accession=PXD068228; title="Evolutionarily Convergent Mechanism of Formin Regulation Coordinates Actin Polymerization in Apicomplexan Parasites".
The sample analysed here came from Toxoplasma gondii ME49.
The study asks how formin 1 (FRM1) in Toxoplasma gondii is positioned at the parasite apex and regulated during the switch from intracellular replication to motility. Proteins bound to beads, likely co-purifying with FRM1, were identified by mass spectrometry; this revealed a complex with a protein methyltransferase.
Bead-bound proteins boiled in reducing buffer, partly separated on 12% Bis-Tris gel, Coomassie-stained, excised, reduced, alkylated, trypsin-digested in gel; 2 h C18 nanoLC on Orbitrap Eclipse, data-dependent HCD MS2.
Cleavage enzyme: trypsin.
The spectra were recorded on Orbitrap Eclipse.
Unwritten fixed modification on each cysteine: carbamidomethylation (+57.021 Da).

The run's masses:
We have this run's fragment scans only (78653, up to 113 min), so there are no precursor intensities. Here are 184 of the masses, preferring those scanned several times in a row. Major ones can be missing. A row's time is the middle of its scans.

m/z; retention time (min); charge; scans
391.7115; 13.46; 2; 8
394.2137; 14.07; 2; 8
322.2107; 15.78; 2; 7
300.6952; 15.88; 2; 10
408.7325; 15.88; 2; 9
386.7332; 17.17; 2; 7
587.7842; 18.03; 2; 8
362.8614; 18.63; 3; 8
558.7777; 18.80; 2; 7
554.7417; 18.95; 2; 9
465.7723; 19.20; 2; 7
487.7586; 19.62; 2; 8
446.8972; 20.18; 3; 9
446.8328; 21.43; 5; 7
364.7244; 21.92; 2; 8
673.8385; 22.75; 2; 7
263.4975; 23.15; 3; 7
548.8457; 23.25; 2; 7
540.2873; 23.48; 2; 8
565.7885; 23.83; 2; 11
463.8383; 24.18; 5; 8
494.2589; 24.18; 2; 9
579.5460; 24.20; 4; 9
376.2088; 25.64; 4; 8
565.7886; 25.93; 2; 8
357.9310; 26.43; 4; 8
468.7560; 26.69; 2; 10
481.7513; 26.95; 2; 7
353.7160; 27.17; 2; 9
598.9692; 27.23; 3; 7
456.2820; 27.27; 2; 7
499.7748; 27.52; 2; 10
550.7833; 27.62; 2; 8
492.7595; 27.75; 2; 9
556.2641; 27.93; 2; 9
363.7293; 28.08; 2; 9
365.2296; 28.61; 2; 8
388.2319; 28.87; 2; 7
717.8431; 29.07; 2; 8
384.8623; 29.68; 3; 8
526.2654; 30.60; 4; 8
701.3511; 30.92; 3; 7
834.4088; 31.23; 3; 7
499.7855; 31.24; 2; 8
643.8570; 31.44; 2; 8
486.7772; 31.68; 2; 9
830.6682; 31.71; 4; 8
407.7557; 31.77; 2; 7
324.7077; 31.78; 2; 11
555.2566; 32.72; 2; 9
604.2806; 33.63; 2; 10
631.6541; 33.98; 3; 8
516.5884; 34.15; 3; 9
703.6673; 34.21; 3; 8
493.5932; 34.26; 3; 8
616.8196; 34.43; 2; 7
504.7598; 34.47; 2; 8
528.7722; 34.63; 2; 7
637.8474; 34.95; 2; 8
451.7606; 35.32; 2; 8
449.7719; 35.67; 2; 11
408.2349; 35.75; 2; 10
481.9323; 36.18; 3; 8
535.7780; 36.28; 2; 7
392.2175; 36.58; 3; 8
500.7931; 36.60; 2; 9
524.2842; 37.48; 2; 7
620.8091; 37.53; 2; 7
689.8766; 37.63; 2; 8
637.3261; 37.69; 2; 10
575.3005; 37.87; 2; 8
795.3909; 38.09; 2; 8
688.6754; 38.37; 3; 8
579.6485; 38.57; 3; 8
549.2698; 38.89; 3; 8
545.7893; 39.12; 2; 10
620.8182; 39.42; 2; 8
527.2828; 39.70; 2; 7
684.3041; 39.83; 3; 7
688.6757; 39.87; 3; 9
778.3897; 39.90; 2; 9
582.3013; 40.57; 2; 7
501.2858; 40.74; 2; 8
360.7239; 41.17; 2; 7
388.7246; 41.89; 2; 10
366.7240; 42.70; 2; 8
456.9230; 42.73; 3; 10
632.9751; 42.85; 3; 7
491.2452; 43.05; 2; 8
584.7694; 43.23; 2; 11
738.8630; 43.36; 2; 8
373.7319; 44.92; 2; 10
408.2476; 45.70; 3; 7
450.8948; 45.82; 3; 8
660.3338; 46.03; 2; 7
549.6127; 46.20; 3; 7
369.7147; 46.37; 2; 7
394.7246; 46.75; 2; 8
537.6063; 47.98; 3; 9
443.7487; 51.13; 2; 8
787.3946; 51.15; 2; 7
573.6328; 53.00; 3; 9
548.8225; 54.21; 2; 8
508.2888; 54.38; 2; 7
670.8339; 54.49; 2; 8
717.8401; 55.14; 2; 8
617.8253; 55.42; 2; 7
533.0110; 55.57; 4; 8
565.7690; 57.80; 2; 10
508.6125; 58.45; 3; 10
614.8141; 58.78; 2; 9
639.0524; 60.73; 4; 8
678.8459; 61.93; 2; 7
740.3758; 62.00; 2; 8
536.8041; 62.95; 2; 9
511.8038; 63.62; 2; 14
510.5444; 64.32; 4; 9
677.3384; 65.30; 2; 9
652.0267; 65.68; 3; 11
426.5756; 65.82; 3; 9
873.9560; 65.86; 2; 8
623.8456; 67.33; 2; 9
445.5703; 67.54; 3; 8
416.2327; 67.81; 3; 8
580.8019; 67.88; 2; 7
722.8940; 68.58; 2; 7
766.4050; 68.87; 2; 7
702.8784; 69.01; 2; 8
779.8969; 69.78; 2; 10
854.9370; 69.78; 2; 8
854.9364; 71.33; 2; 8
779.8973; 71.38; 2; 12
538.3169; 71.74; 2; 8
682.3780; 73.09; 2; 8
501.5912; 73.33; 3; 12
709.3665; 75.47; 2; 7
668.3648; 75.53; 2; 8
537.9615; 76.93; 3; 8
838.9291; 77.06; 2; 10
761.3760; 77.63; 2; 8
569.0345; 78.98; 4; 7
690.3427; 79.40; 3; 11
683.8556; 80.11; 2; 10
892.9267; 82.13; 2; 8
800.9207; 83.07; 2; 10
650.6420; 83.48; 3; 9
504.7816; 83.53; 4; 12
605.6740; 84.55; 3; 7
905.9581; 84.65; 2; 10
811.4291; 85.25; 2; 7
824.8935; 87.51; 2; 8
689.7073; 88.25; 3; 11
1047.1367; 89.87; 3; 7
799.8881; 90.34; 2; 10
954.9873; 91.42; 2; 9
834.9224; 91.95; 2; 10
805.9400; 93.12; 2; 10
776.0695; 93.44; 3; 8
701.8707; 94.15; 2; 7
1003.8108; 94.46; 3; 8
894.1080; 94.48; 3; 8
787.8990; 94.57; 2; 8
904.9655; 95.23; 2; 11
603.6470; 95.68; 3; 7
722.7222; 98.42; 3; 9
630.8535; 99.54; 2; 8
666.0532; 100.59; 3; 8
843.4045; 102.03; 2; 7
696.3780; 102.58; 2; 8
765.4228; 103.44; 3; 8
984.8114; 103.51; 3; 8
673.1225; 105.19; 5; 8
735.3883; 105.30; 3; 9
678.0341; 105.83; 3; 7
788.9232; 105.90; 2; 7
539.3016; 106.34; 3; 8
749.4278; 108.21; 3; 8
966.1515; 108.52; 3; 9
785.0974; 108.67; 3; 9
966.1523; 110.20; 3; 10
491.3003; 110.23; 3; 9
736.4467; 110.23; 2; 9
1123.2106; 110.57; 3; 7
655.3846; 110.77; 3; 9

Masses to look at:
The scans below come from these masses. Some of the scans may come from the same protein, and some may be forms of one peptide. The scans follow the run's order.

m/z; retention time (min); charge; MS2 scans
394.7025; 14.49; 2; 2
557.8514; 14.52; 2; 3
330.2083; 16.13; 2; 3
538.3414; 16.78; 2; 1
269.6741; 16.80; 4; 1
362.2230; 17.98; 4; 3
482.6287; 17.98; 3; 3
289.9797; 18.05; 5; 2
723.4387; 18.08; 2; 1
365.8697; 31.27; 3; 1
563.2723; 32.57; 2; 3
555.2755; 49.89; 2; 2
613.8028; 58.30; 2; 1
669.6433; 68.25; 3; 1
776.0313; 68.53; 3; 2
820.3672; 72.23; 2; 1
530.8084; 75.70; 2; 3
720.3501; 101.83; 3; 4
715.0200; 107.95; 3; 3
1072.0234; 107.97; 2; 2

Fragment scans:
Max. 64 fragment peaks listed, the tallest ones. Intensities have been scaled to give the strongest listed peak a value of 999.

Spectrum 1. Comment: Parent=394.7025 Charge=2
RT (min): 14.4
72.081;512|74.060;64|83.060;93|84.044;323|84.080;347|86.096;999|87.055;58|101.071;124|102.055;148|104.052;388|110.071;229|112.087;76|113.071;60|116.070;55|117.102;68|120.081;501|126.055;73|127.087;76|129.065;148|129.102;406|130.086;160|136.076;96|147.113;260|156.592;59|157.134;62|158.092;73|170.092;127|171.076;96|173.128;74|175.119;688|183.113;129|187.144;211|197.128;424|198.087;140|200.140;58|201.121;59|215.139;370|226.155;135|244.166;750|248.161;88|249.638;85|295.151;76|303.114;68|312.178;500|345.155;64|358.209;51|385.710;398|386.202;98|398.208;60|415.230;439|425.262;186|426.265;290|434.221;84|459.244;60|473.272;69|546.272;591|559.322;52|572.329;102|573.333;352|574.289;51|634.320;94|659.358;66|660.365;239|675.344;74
Candidate peptides:
1) EIMGNPK [99%]
From: Translation elongation factor 2 family protein, putative (TGME49_205470, S8F5K7)
Explained peaks:
147.113  y1
244.166  y2
358.209  y3
415.230  y4
546.272  y5
659.358  y6
129.102  y1-H2O
130.086  y1-NH3
226.155  y2-H2O
398.208  y4-NH3
102.055  a1
215.139  a2
303.114  MGN internal
84.044  imm(E-H2O)
84.080  imm(K-NH3)
86.096  imm(L/I)
87.055  imm(N)
104.052  imm(M)

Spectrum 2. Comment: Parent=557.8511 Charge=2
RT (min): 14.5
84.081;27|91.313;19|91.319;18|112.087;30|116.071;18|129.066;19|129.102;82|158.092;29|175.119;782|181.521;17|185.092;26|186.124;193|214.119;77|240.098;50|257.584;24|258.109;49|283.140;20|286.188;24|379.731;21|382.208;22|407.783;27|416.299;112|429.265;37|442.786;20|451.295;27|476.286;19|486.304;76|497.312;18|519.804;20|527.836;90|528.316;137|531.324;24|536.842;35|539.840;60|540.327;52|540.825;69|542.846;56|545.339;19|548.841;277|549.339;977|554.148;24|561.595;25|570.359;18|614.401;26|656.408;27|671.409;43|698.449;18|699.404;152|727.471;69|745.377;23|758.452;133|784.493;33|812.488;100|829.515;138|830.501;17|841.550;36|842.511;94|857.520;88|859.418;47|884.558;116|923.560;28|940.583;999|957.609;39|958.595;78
Candidate peptides: none found

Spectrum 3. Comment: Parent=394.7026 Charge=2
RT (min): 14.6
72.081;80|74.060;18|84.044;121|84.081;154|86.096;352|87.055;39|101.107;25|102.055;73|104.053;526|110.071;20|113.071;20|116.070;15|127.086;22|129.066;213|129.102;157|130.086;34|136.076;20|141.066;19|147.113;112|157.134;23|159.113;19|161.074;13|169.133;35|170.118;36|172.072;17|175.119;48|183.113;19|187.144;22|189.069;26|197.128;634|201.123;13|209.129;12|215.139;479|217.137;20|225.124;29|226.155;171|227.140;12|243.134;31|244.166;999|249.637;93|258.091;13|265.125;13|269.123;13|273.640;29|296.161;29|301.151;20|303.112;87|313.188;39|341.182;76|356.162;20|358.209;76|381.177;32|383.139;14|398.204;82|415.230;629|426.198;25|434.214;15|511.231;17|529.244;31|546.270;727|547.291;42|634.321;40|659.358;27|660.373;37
The same precursor as scan 1 and at about the same time. Shared peaks include that scan's y1, y2, y3, y4, y5 and y6.
Candidate peptides:
1) EIMGNPK [99%]
From: Translation elongation factor 2 family protein, putative (TGME49_205470, S8F5K7)
Explained peaks:
147.113  y1
244.166  y2
358.209  y3
415.230  y4
546.270  y5
273.640  y5 2+
659.358  y6
243.134  b2
129.102  y1-H2O
130.086  y1-NH3
226.155  y2-H2O
227.140  y2-NH3
341.182  y3-NH3
398.204  y4-NH3
529.244  y5-NH3
265.125  y5-NH3 2+
225.124  b2-H2O
356.162  b3-H2O
102.055  a1
215.139  a2
161.074  MG-CO internal
172.072  GN internal
189.069  MG internal
269.123  GNP internal
303.112  MGN internal
84.044  imm(E-H2O)
84.081  imm(K-NH3)
86.096  imm(L/I)
87.055  imm(N)
101.107  imm(K)
104.053  imm(M)

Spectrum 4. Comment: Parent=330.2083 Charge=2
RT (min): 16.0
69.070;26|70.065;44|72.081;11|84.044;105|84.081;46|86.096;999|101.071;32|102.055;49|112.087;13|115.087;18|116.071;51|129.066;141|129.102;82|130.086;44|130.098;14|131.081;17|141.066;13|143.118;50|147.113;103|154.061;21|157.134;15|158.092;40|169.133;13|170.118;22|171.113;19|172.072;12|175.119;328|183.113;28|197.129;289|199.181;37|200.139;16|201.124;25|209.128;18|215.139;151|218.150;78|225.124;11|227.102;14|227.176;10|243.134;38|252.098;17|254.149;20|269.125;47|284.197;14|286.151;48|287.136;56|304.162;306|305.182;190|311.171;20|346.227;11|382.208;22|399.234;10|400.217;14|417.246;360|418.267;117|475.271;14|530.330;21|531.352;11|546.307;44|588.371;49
Candidate peptides:
1) AGIISAK [99%]
From: Translation elongation factor 2 family protein, putative (TGME49_205470, S8F5K7)
Explained peaks:
147.113  y1
218.150  y2
305.182  y3
418.267  y4
531.352  y5
588.371  y6
129.066  b2
129.102  y1-H2O
130.086  y1-NH3
200.139  y2-H2O
201.124  y2-NH3
101.071  a2
143.118  GI-CO internal
171.113  GI internal
199.181  II-CO internal
227.176  II internal
284.197  GII internal
84.081  imm(K-NH3)
86.096  imm(L/I)

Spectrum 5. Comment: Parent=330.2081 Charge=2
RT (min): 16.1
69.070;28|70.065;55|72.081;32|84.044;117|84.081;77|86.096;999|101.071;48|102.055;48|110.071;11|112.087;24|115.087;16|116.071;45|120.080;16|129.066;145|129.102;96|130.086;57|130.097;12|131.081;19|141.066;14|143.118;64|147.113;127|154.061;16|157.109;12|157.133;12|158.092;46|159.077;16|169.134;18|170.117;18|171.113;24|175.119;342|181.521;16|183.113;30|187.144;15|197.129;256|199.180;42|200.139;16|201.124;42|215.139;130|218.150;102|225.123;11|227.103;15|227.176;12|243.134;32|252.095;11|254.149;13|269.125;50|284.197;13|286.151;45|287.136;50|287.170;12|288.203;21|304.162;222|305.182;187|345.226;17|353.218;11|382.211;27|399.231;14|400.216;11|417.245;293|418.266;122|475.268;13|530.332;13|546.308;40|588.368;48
The same precursor as scan 4 and at about the same time. Shared peaks include that scan's b2, y1, y2, y3, y4 and y6.
Candidate peptides:
1) AGIISAK [99%]
From: Translation elongation factor 2 family protein, putative (TGME49_205470, S8F5K7)
Explained peaks:
147.113  y1
218.150  y2
305.182  y3
418.266  y4
588.368  y6
129.066  b2
129.102  y1-H2O
130.086  y1-NH3
200.139  y2-H2O
201.124  y2-NH3
287.170  y3-H2O
101.071  a2
131.081  SA-CO internal
141.066  SA-H2O internal
143.118  GI-CO internal
159.077  SA internal
171.113  GI internal
199.180  II-CO internal
227.176  II internal
284.197  GII internal
84.081  imm(K-NH3)
86.096  imm(L/I)

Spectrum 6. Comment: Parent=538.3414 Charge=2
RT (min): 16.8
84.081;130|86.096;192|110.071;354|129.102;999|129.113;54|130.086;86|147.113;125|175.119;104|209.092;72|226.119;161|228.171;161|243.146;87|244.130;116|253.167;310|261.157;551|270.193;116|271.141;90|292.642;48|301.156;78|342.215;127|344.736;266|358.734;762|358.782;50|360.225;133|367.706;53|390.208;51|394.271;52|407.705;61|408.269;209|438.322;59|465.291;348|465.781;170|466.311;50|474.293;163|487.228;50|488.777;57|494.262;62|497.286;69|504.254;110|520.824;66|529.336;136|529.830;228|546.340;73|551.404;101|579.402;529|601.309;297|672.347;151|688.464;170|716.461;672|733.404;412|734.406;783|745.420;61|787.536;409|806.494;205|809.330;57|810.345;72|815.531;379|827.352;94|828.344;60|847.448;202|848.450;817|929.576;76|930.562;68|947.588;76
Candidate peptides:
1) IRPVLHVNK [99%]
From: Translation elongation factor 2 family protein, putative (TGME49_205470, S8F5K7)
Explained peaks:
147.113  y1
261.157  y2
360.225  y3
497.286  y4
806.494  y7
270.193  b2
466.311  b4
579.402  b5
716.461  b6
358.734  b6 2+
815.531  b7
408.269  b7 2+
929.576  b8
465.291  b8 2+
129.102  y1-H2O
130.086  y1-NH3
243.146  y2-H2O
244.130  y2-NH3
342.215  y3-H2O
253.167  b2-NH3
438.322  a4
551.404  a5
688.464  a6
787.536  a7
529.336  precursor-H2O 2+
529.830  precursor-NH3 2+
546.340  PVLHV internal
84.081  imm(K-NH3)
86.096  imm(L/I)
110.071  imm(H)
129.113  imm(R)

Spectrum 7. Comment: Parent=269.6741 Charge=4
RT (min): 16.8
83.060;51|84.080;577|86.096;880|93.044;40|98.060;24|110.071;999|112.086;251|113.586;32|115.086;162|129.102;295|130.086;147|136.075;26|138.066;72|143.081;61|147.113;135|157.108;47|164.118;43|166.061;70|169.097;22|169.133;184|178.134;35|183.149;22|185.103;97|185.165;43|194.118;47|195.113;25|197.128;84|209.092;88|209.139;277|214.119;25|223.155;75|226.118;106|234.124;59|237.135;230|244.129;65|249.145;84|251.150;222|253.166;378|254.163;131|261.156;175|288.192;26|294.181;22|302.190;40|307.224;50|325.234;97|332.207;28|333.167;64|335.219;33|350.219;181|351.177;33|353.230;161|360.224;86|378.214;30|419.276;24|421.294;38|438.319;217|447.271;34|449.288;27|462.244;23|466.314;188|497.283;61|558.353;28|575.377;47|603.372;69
Same neutral mass as scan 6, at another charge and at about the same time. Shared peaks include that scan's b4, y1, y2, y3 and y4.
Candidate peptides:
1) IRPVLHVNK [99%]
From: Translation elongation factor 2 family protein, putative (TGME49_205470, S8F5K7)
Explained peaks:
147.113  y1
261.156  y2
360.224  y3
497.283  y4
249.145  y4 2+
466.314  b4
129.102  y1-H2O
130.086  y1-NH3
244.129  y2-NH3
253.166  b2-NH3
350.219  b3-NH3
449.288  b4-NH3
438.319  a4
169.133  PV-CO internal
197.128  PV internal
209.139  HV-CO internal
214.119  VN internal
223.155  LH-CO internal
237.135  HV internal
251.150  LH internal
254.163  RP internal
351.177  HVN internal
353.230  RPV internal
447.271  PVLH internal
84.080  imm(K-NH3)
86.096  imm(L/I)
110.071  imm(H)
112.086  imm(R-NH3)

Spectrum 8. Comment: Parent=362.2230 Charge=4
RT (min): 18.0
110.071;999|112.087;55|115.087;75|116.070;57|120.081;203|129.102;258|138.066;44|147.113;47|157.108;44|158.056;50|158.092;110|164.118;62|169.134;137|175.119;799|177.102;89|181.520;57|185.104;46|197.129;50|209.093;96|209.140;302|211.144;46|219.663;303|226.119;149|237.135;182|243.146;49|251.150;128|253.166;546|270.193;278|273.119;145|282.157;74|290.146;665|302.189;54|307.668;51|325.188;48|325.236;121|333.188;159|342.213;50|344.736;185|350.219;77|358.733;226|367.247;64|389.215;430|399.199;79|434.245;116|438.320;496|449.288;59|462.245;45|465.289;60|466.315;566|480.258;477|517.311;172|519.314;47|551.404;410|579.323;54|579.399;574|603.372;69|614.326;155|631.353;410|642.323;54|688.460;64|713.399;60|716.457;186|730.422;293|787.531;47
Relative to scan 6, the neutral mass is about 370.19 Da heavier. Recurring here: that scan's b2, b4, b5, b6, b6 2+ and b8 2+. Moved by the same mass: that scan's y1 to 517.311 (y4 here), y2 to 631.353 (y5 here), y3 to 730.422 (y6 here).
Candidate peptides:
1) IRPVLHVNKVDR [99%]
From: Translation elongation factor 2 family protein, putative (TGME49_205470, S8F5K7)
Explained peaks:
175.119  y1
290.146  y2
389.215  y3
517.311  y4
631.353  y5
730.422  y6
434.245  y7 2+
270.193  b2
367.247  b3
466.315  b4
579.399  b5
716.457  b6
358.733  b6 2+
465.289  b8 2+
157.108  y1-H2O
158.092  y1-NH3
273.119  y2-NH3
614.326  y5-NH3
307.668  y5-NH3 2+
713.399  y6-NH3
253.166  b2-NH3
350.219  b3-NH3
449.288  b4-NH3
438.320  a4
551.404  a5
688.460  a6
169.134  PV-CO internal
197.129  PV internal
209.140  HV-CO internal
237.135  HV internal
243.146  NK internal
251.150  LH internal
342.213  VNK internal
110.071  imm(H)
112.087  imm(R-NH3)

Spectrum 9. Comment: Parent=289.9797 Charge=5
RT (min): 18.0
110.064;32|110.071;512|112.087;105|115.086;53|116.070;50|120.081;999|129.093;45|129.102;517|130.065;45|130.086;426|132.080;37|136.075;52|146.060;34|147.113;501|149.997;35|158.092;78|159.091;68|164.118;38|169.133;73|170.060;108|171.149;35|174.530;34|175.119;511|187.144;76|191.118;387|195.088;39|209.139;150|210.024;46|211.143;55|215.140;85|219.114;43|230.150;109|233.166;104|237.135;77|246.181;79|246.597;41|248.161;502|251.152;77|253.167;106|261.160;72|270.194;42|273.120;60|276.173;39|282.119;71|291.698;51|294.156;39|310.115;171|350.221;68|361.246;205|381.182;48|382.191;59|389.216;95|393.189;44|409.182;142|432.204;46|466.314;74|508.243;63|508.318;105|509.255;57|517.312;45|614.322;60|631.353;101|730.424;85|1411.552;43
Same neutral mass as scan 8, in a different charge state and at about the same time. Shared peaks include that scan's b2, b4, y1, y3, y4, y5 and y6.
Candidate peptides:
1) IRPVLHVNKVDR [99%]
From: Translation elongation factor 2 family protein, putative (TGME49_205470, S8F5K7)
Explained peaks:
175.119  y1
389.216  y3
517.312  y4
631.353  y5
730.424  y6
270.194  b2
466.314  b4
158.092  y1-NH3
273.120  y2-NH3
614.322  y5-NH3
253.167  b2-NH3
350.221  b3-NH3
110.071  imm(H)
112.087  imm(R-NH3)

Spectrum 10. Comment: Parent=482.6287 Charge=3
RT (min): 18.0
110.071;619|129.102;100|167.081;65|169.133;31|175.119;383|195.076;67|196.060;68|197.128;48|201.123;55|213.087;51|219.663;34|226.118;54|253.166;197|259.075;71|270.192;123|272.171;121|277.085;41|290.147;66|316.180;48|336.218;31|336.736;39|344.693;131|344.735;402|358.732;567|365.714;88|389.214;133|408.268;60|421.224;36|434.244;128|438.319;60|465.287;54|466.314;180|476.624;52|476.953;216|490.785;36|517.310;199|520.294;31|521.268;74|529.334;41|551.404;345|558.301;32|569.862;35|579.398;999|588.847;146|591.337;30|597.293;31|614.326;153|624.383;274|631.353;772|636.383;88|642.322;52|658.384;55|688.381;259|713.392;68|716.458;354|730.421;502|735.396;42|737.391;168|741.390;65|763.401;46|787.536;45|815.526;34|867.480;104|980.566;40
The same neutral mass as scan 8, in a different charge state and at about the same time. The peaks in common include scan 8's b8 2+, y1, y2, y3, y4, y5, y6 and y7 2+.
Candidate peptides:
1) IRPVLHVNKVDR [99%]
From: Translation elongation factor 2 family protein, putative (TGME49_205470, S8F5K7)
Explained peaks:
175.119  y1
290.147  y2
389.214  y3
517.310  y4
631.353  y5
316.180  y5 2+
730.421  y6
365.714  y6 2+
867.480  y7
434.244  y7 2+
980.566  y8
490.785  y8 2+
588.847  y10 2+
270.192  b2
466.314  b4
579.398  b5
716.458  b6
358.732  b6 2+
815.526  b7
408.268  b7 2+
465.287  b8 2+
529.334  b9 2+
636.383  b11 2+
614.326  y5-NH3
713.392  y6-NH3
658.384  y11-NH3 2+
253.166  b2-NH3
569.862  b10-H2O 2+
438.319  a4
551.404  a5
787.536  a7
476.624  precursor-H2O 3+
476.953  precursor-NH3 3+
169.133  PV-CO internal
197.128  PV internal
110.071  imm(H)

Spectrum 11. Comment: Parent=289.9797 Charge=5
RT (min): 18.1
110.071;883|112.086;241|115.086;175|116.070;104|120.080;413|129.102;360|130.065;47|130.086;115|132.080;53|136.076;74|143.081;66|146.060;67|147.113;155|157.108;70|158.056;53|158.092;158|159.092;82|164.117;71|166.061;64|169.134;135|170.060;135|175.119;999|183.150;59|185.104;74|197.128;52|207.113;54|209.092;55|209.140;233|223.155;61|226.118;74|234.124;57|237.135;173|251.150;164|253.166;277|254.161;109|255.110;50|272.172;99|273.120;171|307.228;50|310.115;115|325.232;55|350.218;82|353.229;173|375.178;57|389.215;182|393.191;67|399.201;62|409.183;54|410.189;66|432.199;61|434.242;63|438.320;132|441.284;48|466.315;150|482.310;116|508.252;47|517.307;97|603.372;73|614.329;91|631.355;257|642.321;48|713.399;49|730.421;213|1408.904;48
Same precursor as scan 9 and at about the same time. The peaks in common include scan 9's b4, y1, y3, y4, y5 and y6.
Candidate peptides:
1) IRPVLHVNKVDR [99%]
From: Translation elongation factor 2 family protein, putative (TGME49_205470, S8F5K7)
Explained peaks:
175.119  y1
389.215  y3
517.307  y4
631.355  y5
730.421  y6
434.242  y7 2+
466.315  b4
353.229  b9 3+
157.108  y1-H2O
158.092  y1-NH3
273.120  y2-NH3
614.329  y5-NH3
713.399  y6-NH3
253.166  b2-NH3
350.218  b3-NH3
438.320  a4
169.134  PV-CO internal
197.128  PV internal
209.140  HV-CO internal
223.155  LH-CO internal
237.135  HV internal
251.150  LH internal
254.161  RP internal
441.284  VNKV internal
110.071  imm(H)
112.086  imm(R-NH3)

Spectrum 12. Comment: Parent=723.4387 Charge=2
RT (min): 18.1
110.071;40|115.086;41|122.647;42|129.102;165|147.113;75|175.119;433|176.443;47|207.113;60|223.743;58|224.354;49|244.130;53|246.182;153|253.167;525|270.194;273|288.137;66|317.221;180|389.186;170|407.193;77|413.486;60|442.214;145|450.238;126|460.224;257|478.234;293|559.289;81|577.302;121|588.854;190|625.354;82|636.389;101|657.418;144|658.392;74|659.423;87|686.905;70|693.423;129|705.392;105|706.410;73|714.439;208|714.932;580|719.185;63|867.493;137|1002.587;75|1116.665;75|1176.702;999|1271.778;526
The same neutral mass as scan 10, in a different charge state and at about the same time. The peaks in common include that scan's b2, b11 2+, y1, y7 and y10 2+.
Candidate peptides:
1) IRPVLHVNKVDR [90%]
From: Translation elongation factor 2 family protein, putative (TGME49_205470, S8F5K7)
Explained peaks:
175.119  y1
867.493  y7
1176.702  y10
588.854  y10 2+
270.194  b2
1271.778  b11
636.389  b11 2+
658.392  y11-NH3 2+
253.167  b2-NH3
714.439  precursor-H2O 2+
714.932  precursor-NH3 2+
110.071  imm(H)

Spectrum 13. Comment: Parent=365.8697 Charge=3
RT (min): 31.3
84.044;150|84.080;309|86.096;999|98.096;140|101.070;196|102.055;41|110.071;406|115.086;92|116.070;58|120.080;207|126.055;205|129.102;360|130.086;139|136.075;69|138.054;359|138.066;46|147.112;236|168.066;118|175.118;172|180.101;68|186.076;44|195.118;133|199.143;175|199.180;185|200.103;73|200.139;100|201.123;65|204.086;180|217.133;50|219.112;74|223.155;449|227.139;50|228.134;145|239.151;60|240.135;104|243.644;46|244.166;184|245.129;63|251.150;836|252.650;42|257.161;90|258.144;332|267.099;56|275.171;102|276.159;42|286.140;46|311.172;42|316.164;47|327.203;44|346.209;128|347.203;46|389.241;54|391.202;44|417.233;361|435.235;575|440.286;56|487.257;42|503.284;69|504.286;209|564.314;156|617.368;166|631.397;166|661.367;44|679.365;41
Candidate peptides:
1) HLPSPFAAQK [99%]
From: Translation elongation factor 2 family protein, putative (TGME49_205470, S8F5K7)
Explained peaks:
147.112  y1
275.171  y2
346.209  y3
564.314  y5
661.367  y6
251.150  b2
435.235  b4
129.102  y1-H2O
130.086  y1-NH3
257.161  y2-H2O
258.144  y2-NH3
223.155  a2
200.103  AQ internal
217.133  PF-CO internal
219.112  FA internal
245.129  PF internal
316.164  PFA internal
84.044  imm(Q-NH3)
84.080  imm(K-NH3)
86.096  imm(L/I)
101.070  imm(Q)
110.071  imm(H)
120.080  imm(F)

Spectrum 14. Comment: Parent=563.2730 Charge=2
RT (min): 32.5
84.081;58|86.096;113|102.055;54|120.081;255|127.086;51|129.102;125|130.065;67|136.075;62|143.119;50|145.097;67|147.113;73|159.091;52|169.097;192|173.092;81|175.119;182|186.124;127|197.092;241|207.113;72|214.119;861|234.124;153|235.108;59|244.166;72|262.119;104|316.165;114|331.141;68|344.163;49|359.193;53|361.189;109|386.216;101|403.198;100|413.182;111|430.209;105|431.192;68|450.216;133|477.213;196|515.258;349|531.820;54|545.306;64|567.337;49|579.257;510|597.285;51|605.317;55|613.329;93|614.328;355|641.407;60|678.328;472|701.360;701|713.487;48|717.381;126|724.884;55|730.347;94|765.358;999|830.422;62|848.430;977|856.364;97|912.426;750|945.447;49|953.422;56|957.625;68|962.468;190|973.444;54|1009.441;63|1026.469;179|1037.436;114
Candidate peptides:
1) VNFSVEQM[Oxidation]R [99%]
From: Translation elongation factor 2 family protein, putative (TGME49_205470, S8F5K7)
Explained peaks:
175.119  y1
450.216  y3
579.257  y4
678.328  y5
765.358  y6
912.426  y7
1026.469  y8
214.119  b2
361.189  b3
386.216  y3-CH4SO
515.258  y4-CH4SO
614.328  y5-CH4SO
701.360  y6-CH4SO
848.430  y7-CH4SO
962.468  y8-CH4SO
1009.441  y8-NH3
197.092  b2-NH3
344.163  b3-NH3
430.209  b4-H2O
431.192  b4-NH3
186.124  a2
207.113  FS-CO internal
234.124  NF-CO internal
235.108  FS internal
262.119  NF internal
102.055  imm(E)
120.081  imm(F)

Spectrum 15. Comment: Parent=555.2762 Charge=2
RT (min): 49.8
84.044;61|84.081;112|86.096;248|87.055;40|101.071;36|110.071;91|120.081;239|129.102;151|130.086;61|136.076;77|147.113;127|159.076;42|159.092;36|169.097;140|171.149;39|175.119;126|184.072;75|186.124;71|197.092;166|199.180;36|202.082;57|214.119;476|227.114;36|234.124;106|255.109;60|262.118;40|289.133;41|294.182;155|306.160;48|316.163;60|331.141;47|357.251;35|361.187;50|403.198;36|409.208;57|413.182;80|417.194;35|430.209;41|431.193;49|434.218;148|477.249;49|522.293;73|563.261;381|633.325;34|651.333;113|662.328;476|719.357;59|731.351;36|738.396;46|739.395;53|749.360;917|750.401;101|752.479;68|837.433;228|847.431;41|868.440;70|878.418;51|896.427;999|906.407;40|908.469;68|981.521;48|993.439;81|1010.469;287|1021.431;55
Relative to scan 14, the neutral mass is about 15.99 Da lighter. The peaks in common include that scan's b2, b3 and y1. Moved by the same mass: that scan's y3 to 434.218, y4 to 563.261, y5 to 662.328, y6 to 749.360, y7 to 896.427.
Candidate peptides:
1) VNFSVEQMR [99%]
From: Translation elongation factor 2 family protein, putative (TGME49_205470, S8F5K7)
Explained peaks:
175.119  y1
306.160  y2
434.218  y3
563.261  y4
662.328  y5
749.360  y6
896.427  y7
1010.469  y8
214.119  b2
361.187  b3
289.133  y2-NH3
417.194  y3-NH3
731.351  y6-H2O
878.418  y7-H2O
993.439  y8-NH3
197.092  b2-NH3
430.209  b4-H2O
431.193  b4-NH3
186.124  a2
234.124  NF-CO internal
262.118  NF internal
84.044  imm(E-H2O)
87.055  imm(N)
101.071  imm(Q)
120.081  imm(F)

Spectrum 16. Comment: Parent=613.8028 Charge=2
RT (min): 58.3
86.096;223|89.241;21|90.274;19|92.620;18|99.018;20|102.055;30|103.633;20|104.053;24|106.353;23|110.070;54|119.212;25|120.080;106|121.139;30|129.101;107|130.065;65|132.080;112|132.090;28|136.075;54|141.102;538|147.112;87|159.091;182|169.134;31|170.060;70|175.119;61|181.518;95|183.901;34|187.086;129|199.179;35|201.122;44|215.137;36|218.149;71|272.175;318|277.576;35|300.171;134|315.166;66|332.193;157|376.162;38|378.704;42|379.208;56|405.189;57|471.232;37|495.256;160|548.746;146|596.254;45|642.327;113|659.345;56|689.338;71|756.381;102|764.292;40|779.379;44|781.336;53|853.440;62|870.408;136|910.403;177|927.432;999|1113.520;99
Candidate peptides:
1) LWGNNFYNAK [99%]
From: Translation elongation factor 2 family protein, putative (TGME49_205470, S8F5K7)
Explained peaks:
147.112  y1
218.149  y2
332.193  y3
495.256  y4
642.327  y5
756.381  y6
870.408  y7
927.432  y8
1113.520  y9
300.171  b2
471.232  b4
129.101  y1-H2O
201.122  y2-NH3
315.166  y3-NH3
910.403  y8-NH3
548.746  y9-NH3 2+
272.175  a2
376.162  NNF internal
86.096  imm(L/I)
120.080  imm(F)
136.075  imm(Y)
159.091  imm(W)

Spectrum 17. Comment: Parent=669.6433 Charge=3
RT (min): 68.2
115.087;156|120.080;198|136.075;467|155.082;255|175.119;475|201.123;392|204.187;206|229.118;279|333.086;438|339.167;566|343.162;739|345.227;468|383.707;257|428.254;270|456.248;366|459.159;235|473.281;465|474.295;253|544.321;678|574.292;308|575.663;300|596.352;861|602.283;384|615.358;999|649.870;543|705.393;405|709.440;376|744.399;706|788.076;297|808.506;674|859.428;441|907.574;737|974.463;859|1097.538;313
Candidate peptides:
1) VENLYEGPMDDEAAQGIR [99%]
From: Translation elongation factor 2 family protein, putative (TGME49_205470, S8F5K7)
Explained peaks:
175.119  y1
345.227  y3
473.281  y4
544.321  y5
615.358  y6
744.399  y7
859.428  y8
974.463  y9
229.118  b2
343.162  b3
456.248  b4
602.283  b5-NH3
201.123  a2
428.254  a4
155.082  GP internal
136.075  imm(Y)

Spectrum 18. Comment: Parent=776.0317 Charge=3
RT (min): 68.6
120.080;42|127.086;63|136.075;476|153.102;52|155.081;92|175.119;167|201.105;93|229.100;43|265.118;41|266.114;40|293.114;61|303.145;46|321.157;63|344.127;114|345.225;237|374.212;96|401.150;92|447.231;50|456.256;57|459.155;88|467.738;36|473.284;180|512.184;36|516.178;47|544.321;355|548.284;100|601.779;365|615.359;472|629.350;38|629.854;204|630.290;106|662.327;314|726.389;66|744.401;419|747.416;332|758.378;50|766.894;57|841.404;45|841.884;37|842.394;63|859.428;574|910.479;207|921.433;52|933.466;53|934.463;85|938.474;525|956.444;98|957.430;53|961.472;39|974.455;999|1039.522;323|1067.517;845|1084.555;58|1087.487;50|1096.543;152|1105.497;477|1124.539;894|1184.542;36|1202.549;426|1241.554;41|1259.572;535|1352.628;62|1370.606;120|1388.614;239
Compared with scan 17, this peptide measures about 319.17 Da heavier. Shared peaks include scan 17's y1, y3, y4, y5, y6, y7, y8 and y9. Moved by the same mass: that scan's b2 to 548.284 (b4 here), b3 to 662.327 (b5 here).
Candidate peptides:
1) YRVENLYEGPMDDEAAQGIR [99%]
From: Translation elongation factor 2 family protein, putative (TGME49_205470, S8F5K7)
Explained peaks:
175.119  y1
345.225  y3
473.284  y4
544.321  y5
615.359  y6
744.401  y7
859.428  y8
974.455  y9
1105.497  y10
1202.549  y11
601.779  y11 2+
1259.572  y12
630.290  y12 2+
1388.614  y13
548.284  b4
662.327  b5
938.474  b7
1067.517  b8
1124.539  b9
1352.628  b11
456.256  y4-NH3
726.389  y7-H2O
842.394  y8-NH3
956.444  y9-H2O
957.430  y9-NH3
1087.487  y10-H2O
1184.542  y11-H2O
1241.554  y12-H2O
1370.606  y13-H2O
303.145  b2-NH3
758.378  b6-NH3
910.479  a7
1039.522  a8
1096.543  a9
127.086  GP-CO internal
155.081  GP internal
201.105  PM-CO internal
229.100  PM internal
265.118  YE-CO internal
293.114  YE internal
344.127  PMD internal
401.150  GPMD internal
459.155  PMDD internal
136.075  imm(Y)

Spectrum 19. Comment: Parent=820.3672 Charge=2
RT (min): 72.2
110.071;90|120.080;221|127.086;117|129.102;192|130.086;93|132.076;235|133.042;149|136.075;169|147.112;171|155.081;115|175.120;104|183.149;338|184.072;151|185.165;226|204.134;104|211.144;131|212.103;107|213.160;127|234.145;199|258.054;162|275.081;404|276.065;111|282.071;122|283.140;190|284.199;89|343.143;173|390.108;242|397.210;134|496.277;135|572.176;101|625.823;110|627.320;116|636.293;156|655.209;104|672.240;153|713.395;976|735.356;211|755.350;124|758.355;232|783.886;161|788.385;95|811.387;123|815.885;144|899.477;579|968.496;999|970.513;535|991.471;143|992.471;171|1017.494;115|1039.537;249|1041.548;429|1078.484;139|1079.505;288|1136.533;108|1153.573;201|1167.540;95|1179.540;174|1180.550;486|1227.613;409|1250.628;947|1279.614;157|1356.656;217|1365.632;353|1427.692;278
Candidate peptides:
1) NCDPNAPLMMYVSK [98%]
From: Translation elongation factor 2 family protein, putative (TGME49_205470, S8F5K7)
Explained peaks:
147.112  y1
234.145  y2
496.277  y4
627.320  y5
758.355  y6
968.496  y8
1039.537  y9
1153.573  y10
1250.628  y11
625.823  y11 2+
275.081  b2
390.108  b3
672.240  b6
129.102  y1-H2O
130.086  y1-NH3
258.054  b2-NH3
655.209  b6-NH3
283.140  PNA internal
636.293  PLMMY internal
735.356  PLMMYV internal
133.042  imm(C(cam))
136.075  imm(Y)

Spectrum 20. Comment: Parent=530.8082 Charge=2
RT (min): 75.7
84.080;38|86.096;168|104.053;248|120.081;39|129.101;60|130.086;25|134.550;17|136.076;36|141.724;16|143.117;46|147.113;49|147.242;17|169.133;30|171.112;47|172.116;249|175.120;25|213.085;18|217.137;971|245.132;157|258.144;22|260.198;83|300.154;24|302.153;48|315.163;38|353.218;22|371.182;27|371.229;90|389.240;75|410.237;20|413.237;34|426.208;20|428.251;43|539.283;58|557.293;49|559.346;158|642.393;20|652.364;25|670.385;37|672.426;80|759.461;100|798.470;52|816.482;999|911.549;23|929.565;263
Candidate peptides:
1) MLGSLGIELK [99%]
From: Translation elongation factor 2 family protein, putative (TGME49_205470, S8F5K7)
Explained peaks:
147.113  y1
260.198  y2
389.240  y3
559.346  y5
672.426  y6
759.461  y7
816.482  y8
929.565  y9
245.132  b2
302.153  b3
129.101  y1-H2O
130.086  y1-NH3
371.229  y3-H2O
798.470  y8-H2O
911.549  y9-H2O
217.137  a2
143.117  LG-CO internal
171.112  LG internal
258.144  LGS internal
300.154  GIE internal
413.237  LGIE internal
84.080  imm(K-NH3)
86.096  imm(L/I)
104.053  imm(M)

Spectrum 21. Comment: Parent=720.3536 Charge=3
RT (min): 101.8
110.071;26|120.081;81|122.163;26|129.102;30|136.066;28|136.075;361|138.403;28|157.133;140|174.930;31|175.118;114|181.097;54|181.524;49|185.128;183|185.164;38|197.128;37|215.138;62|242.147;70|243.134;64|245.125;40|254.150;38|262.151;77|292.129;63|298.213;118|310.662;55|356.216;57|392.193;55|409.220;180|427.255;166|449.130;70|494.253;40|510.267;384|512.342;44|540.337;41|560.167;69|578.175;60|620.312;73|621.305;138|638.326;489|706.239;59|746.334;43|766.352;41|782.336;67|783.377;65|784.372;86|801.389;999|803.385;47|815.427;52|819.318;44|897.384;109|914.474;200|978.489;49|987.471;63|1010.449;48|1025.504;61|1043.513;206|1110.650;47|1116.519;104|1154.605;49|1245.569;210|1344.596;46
Candidate peptides:
1) ALLELQM[Oxidation]DGEEIYQTFSR [90%]
From: Translation elongation factor 2 family protein, putative (TGME49_205470, S8F5K7)
Explained peaks:
175.118  y1
262.151  y2
409.220  y3
510.267  y4
638.326  y5
801.389  y6
914.474  y7
1043.513  y8
1344.596  y11
746.334  y12 2+
185.128  b2
298.213  b3
427.255  b4
540.337  b5
815.427  b7
987.471  b9
1116.519  b10
1245.569  b11
245.125  y2-NH3
392.193  y3-NH3
620.312  y5-H2O
621.305  y5-NH3
310.662  y5-H2O 2+
783.377  y6-H2O
784.372  y6-NH3
1025.504  y8-H2O
157.133  a2
512.342  a5
215.138  LE-CO internal
242.147  LQ internal
243.134  LE internal
292.129  YQ internal
356.216  LLE internal
449.130  M[Oxidation]DGE internal
120.081  imm(F)
136.075  imm(Y)

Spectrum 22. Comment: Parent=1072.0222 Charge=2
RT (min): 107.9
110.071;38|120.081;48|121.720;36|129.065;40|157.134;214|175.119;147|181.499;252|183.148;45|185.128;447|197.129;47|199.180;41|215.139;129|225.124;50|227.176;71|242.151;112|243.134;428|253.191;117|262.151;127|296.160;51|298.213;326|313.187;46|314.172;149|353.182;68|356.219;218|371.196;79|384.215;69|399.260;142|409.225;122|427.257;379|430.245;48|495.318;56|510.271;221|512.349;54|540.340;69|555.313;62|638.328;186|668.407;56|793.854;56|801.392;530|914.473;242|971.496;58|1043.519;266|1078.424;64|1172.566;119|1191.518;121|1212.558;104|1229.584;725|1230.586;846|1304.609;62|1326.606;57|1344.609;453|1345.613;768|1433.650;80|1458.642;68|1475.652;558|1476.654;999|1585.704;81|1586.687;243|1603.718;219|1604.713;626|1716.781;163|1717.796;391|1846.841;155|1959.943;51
Relative to scan 21, this peptide measures about 16.01 Da lighter. Recurring here: that scan's y1, y2, y3, y4, y5, y6, y8 and y11. Moved by the same mass: scan 21's b11 to 1229.584.
Candidate peptides:
1) ALLELQMDGEEIYQTFSR [99%]
From: Translation elongation factor 2 family protein, putative (TGME49_205470, S8F5K7)
Explained peaks:
175.119  y1
262.151  y2
409.225  y3
510.271  y4
638.328  y5
801.392  y6
1043.519  y8
1172.566  y9
1344.609  y11
1475.652  y12
1603.718  y13
1716.781  y14
185.128  b2
298.213  b3
427.257  b4
540.340  b5
668.407  b6
914.473  b8
971.496  b9
1229.584  b11
1326.606  y11-H2O
1458.642  y12-NH3
1585.704  y13-H2O
1586.687  y13-NH3
793.854  y13-NH3 2+
1212.558  b11-NH3
1717.796  b15-NH3
157.134  a2
399.260  a4
512.349  a5
199.180  LL-CO internal
215.139  LE-CO internal
225.124  LE-H2O internal
227.176  LL internal
242.151  LQ internal
243.134  LE internal
353.182  ELQ-H2O internal
356.219  LLE internal
371.196  ELQ internal
120.081  imm(F)
1230.586  b11 M+1
1476.654  y12 M+1

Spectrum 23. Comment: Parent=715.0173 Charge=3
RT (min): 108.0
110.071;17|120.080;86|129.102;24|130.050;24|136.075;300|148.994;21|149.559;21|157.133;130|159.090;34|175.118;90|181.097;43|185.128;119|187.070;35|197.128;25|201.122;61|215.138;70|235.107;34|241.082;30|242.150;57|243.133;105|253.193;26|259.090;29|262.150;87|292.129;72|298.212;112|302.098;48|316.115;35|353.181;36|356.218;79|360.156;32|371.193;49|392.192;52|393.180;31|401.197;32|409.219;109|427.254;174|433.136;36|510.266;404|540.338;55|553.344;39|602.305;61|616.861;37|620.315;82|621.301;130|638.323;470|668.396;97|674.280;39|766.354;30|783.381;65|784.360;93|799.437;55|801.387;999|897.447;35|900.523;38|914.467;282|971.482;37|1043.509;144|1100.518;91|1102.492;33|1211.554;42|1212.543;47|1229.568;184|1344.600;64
The same neutral mass as scan 22, in a different charge state and at about the same time. Shared peaks include that scan's y1, y2, y3, y4, y5, y6, y8 and y11.
Candidate peptides:
1) ALLELQMDGEEIYQTFSR [99%]
From: Translation elongation factor 2 family protein, putative (TGME49_205470, S8F5K7)
Explained peaks:
175.118  y1
262.150  y2
409.219  y3
510.266  y4
638.323  y5
801.387  y6
401.197  y6 2+
1043.509  y8
1344.600  y11
185.128  b2
298.212  b3
427.254  b4
540.338  b5
668.396  b6
799.437  b7
914.467  b8
971.482  b9
1100.518  b10
1229.568  b11
392.192  y3-NH3
620.315  y5-H2O
621.301  y5-NH3
783.381  y6-H2O
784.360  y6-NH3
1211.554  b11-H2O
1212.543  b11-NH3
157.133  a2
187.070  GE internal
215.138  LE-CO internal
235.107  FS internal
241.082  EE-H2O internal
242.150  LQ internal
243.133  LE internal
259.090  EE internal
292.129  YQ internal
302.098  DGE internal
316.115  GEE internal
353.181  ELQ-H2O internal
356.218  LLE internal
371.193  ELQ internal
433.136  MDGE internal
120.080  imm(F)
136.075  imm(Y)

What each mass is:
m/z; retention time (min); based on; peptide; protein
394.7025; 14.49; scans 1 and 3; EIMGNPK; Translation elongation factor 2 family protein, putative (S8F5K7)
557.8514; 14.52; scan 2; unlabelled; -
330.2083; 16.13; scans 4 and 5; AGIISAK; Translation elongation factor 2 family protein, putative (S8F5K7)
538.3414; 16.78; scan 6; IRPVLHVNK; Translation elongation factor 2 family protein, putative (S8F5K7)
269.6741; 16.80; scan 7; IRPVLHVNK; Translation elongation factor 2 family protein, putative (S8F5K7)
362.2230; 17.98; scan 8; IRPVLHVNKVDR; Translation elongation factor 2 family protein, putative (S8F5K7)
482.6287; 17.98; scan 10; IRPVLHVNKVDR; Translation elongation factor 2 family protein, putative (S8F5K7)
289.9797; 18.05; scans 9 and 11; IRPVLHVNKVDR; Translation elongation factor 2 family protein, putative (S8F5K7)
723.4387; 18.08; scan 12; IRPVLHVNKVDR; Translation elongation factor 2 family protein, putative (S8F5K7)
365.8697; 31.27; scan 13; HLPSPFAAQK; Translation elongation factor 2 family protein, putative (S8F5K7)
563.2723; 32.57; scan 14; VNFSVEQM[Oxidation]R; Translation elongation factor 2 family protein, putative (S8F5K7)
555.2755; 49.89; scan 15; VNFSVEQMR; Translation elongation factor 2 family protein, putative (S8F5K7)
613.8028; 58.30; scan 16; LWGNNFYNAK; Translation elongation factor 2 family protein, putative (S8F5K7)
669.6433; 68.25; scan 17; VENLYEGPMDDEAAQGIR; Translation elongation factor 2 family protein, putative (S8F5K7)
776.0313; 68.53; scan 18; YRVENLYEGPMDDEAAQGIR; Translation elongation factor 2 family protein, putative (S8F5K7)
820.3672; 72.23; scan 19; NCDPNAPLMMYVSK; Translation elongation factor 2 family protein, putative (S8F5K7)
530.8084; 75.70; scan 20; MLGSLGIELK; Translation elongation factor 2 family protein, putative (S8F5K7)
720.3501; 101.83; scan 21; ALLELQM[Oxidation]DGEEIYQTFSR; Translation elongation factor 2 family protein, putative (S8F5K7)
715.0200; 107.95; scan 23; ALLELQMDGEEIYQTFSR; Translation elongation factor 2 family protein, putative (S8F5K7)
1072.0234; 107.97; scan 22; ALLELQMDGEEIYQTFSR; Translation elongation factor 2 family protein, putative (S8F5K7)

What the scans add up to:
- Scans 1, 3, 4, 5, 6, 7, 8, 9, 10, 11, 12, 13, 14, 15, 16, 17, 18, 19, 20, 21, 22 and 23: 12 peptides of Translation elongation factor 2 family protein, putative (TGME49_205470, S8F5K7). These scans cover residues 122-137, 163-169, 265-294, 358-367, 409-418 and 451-494 of its 952 residues.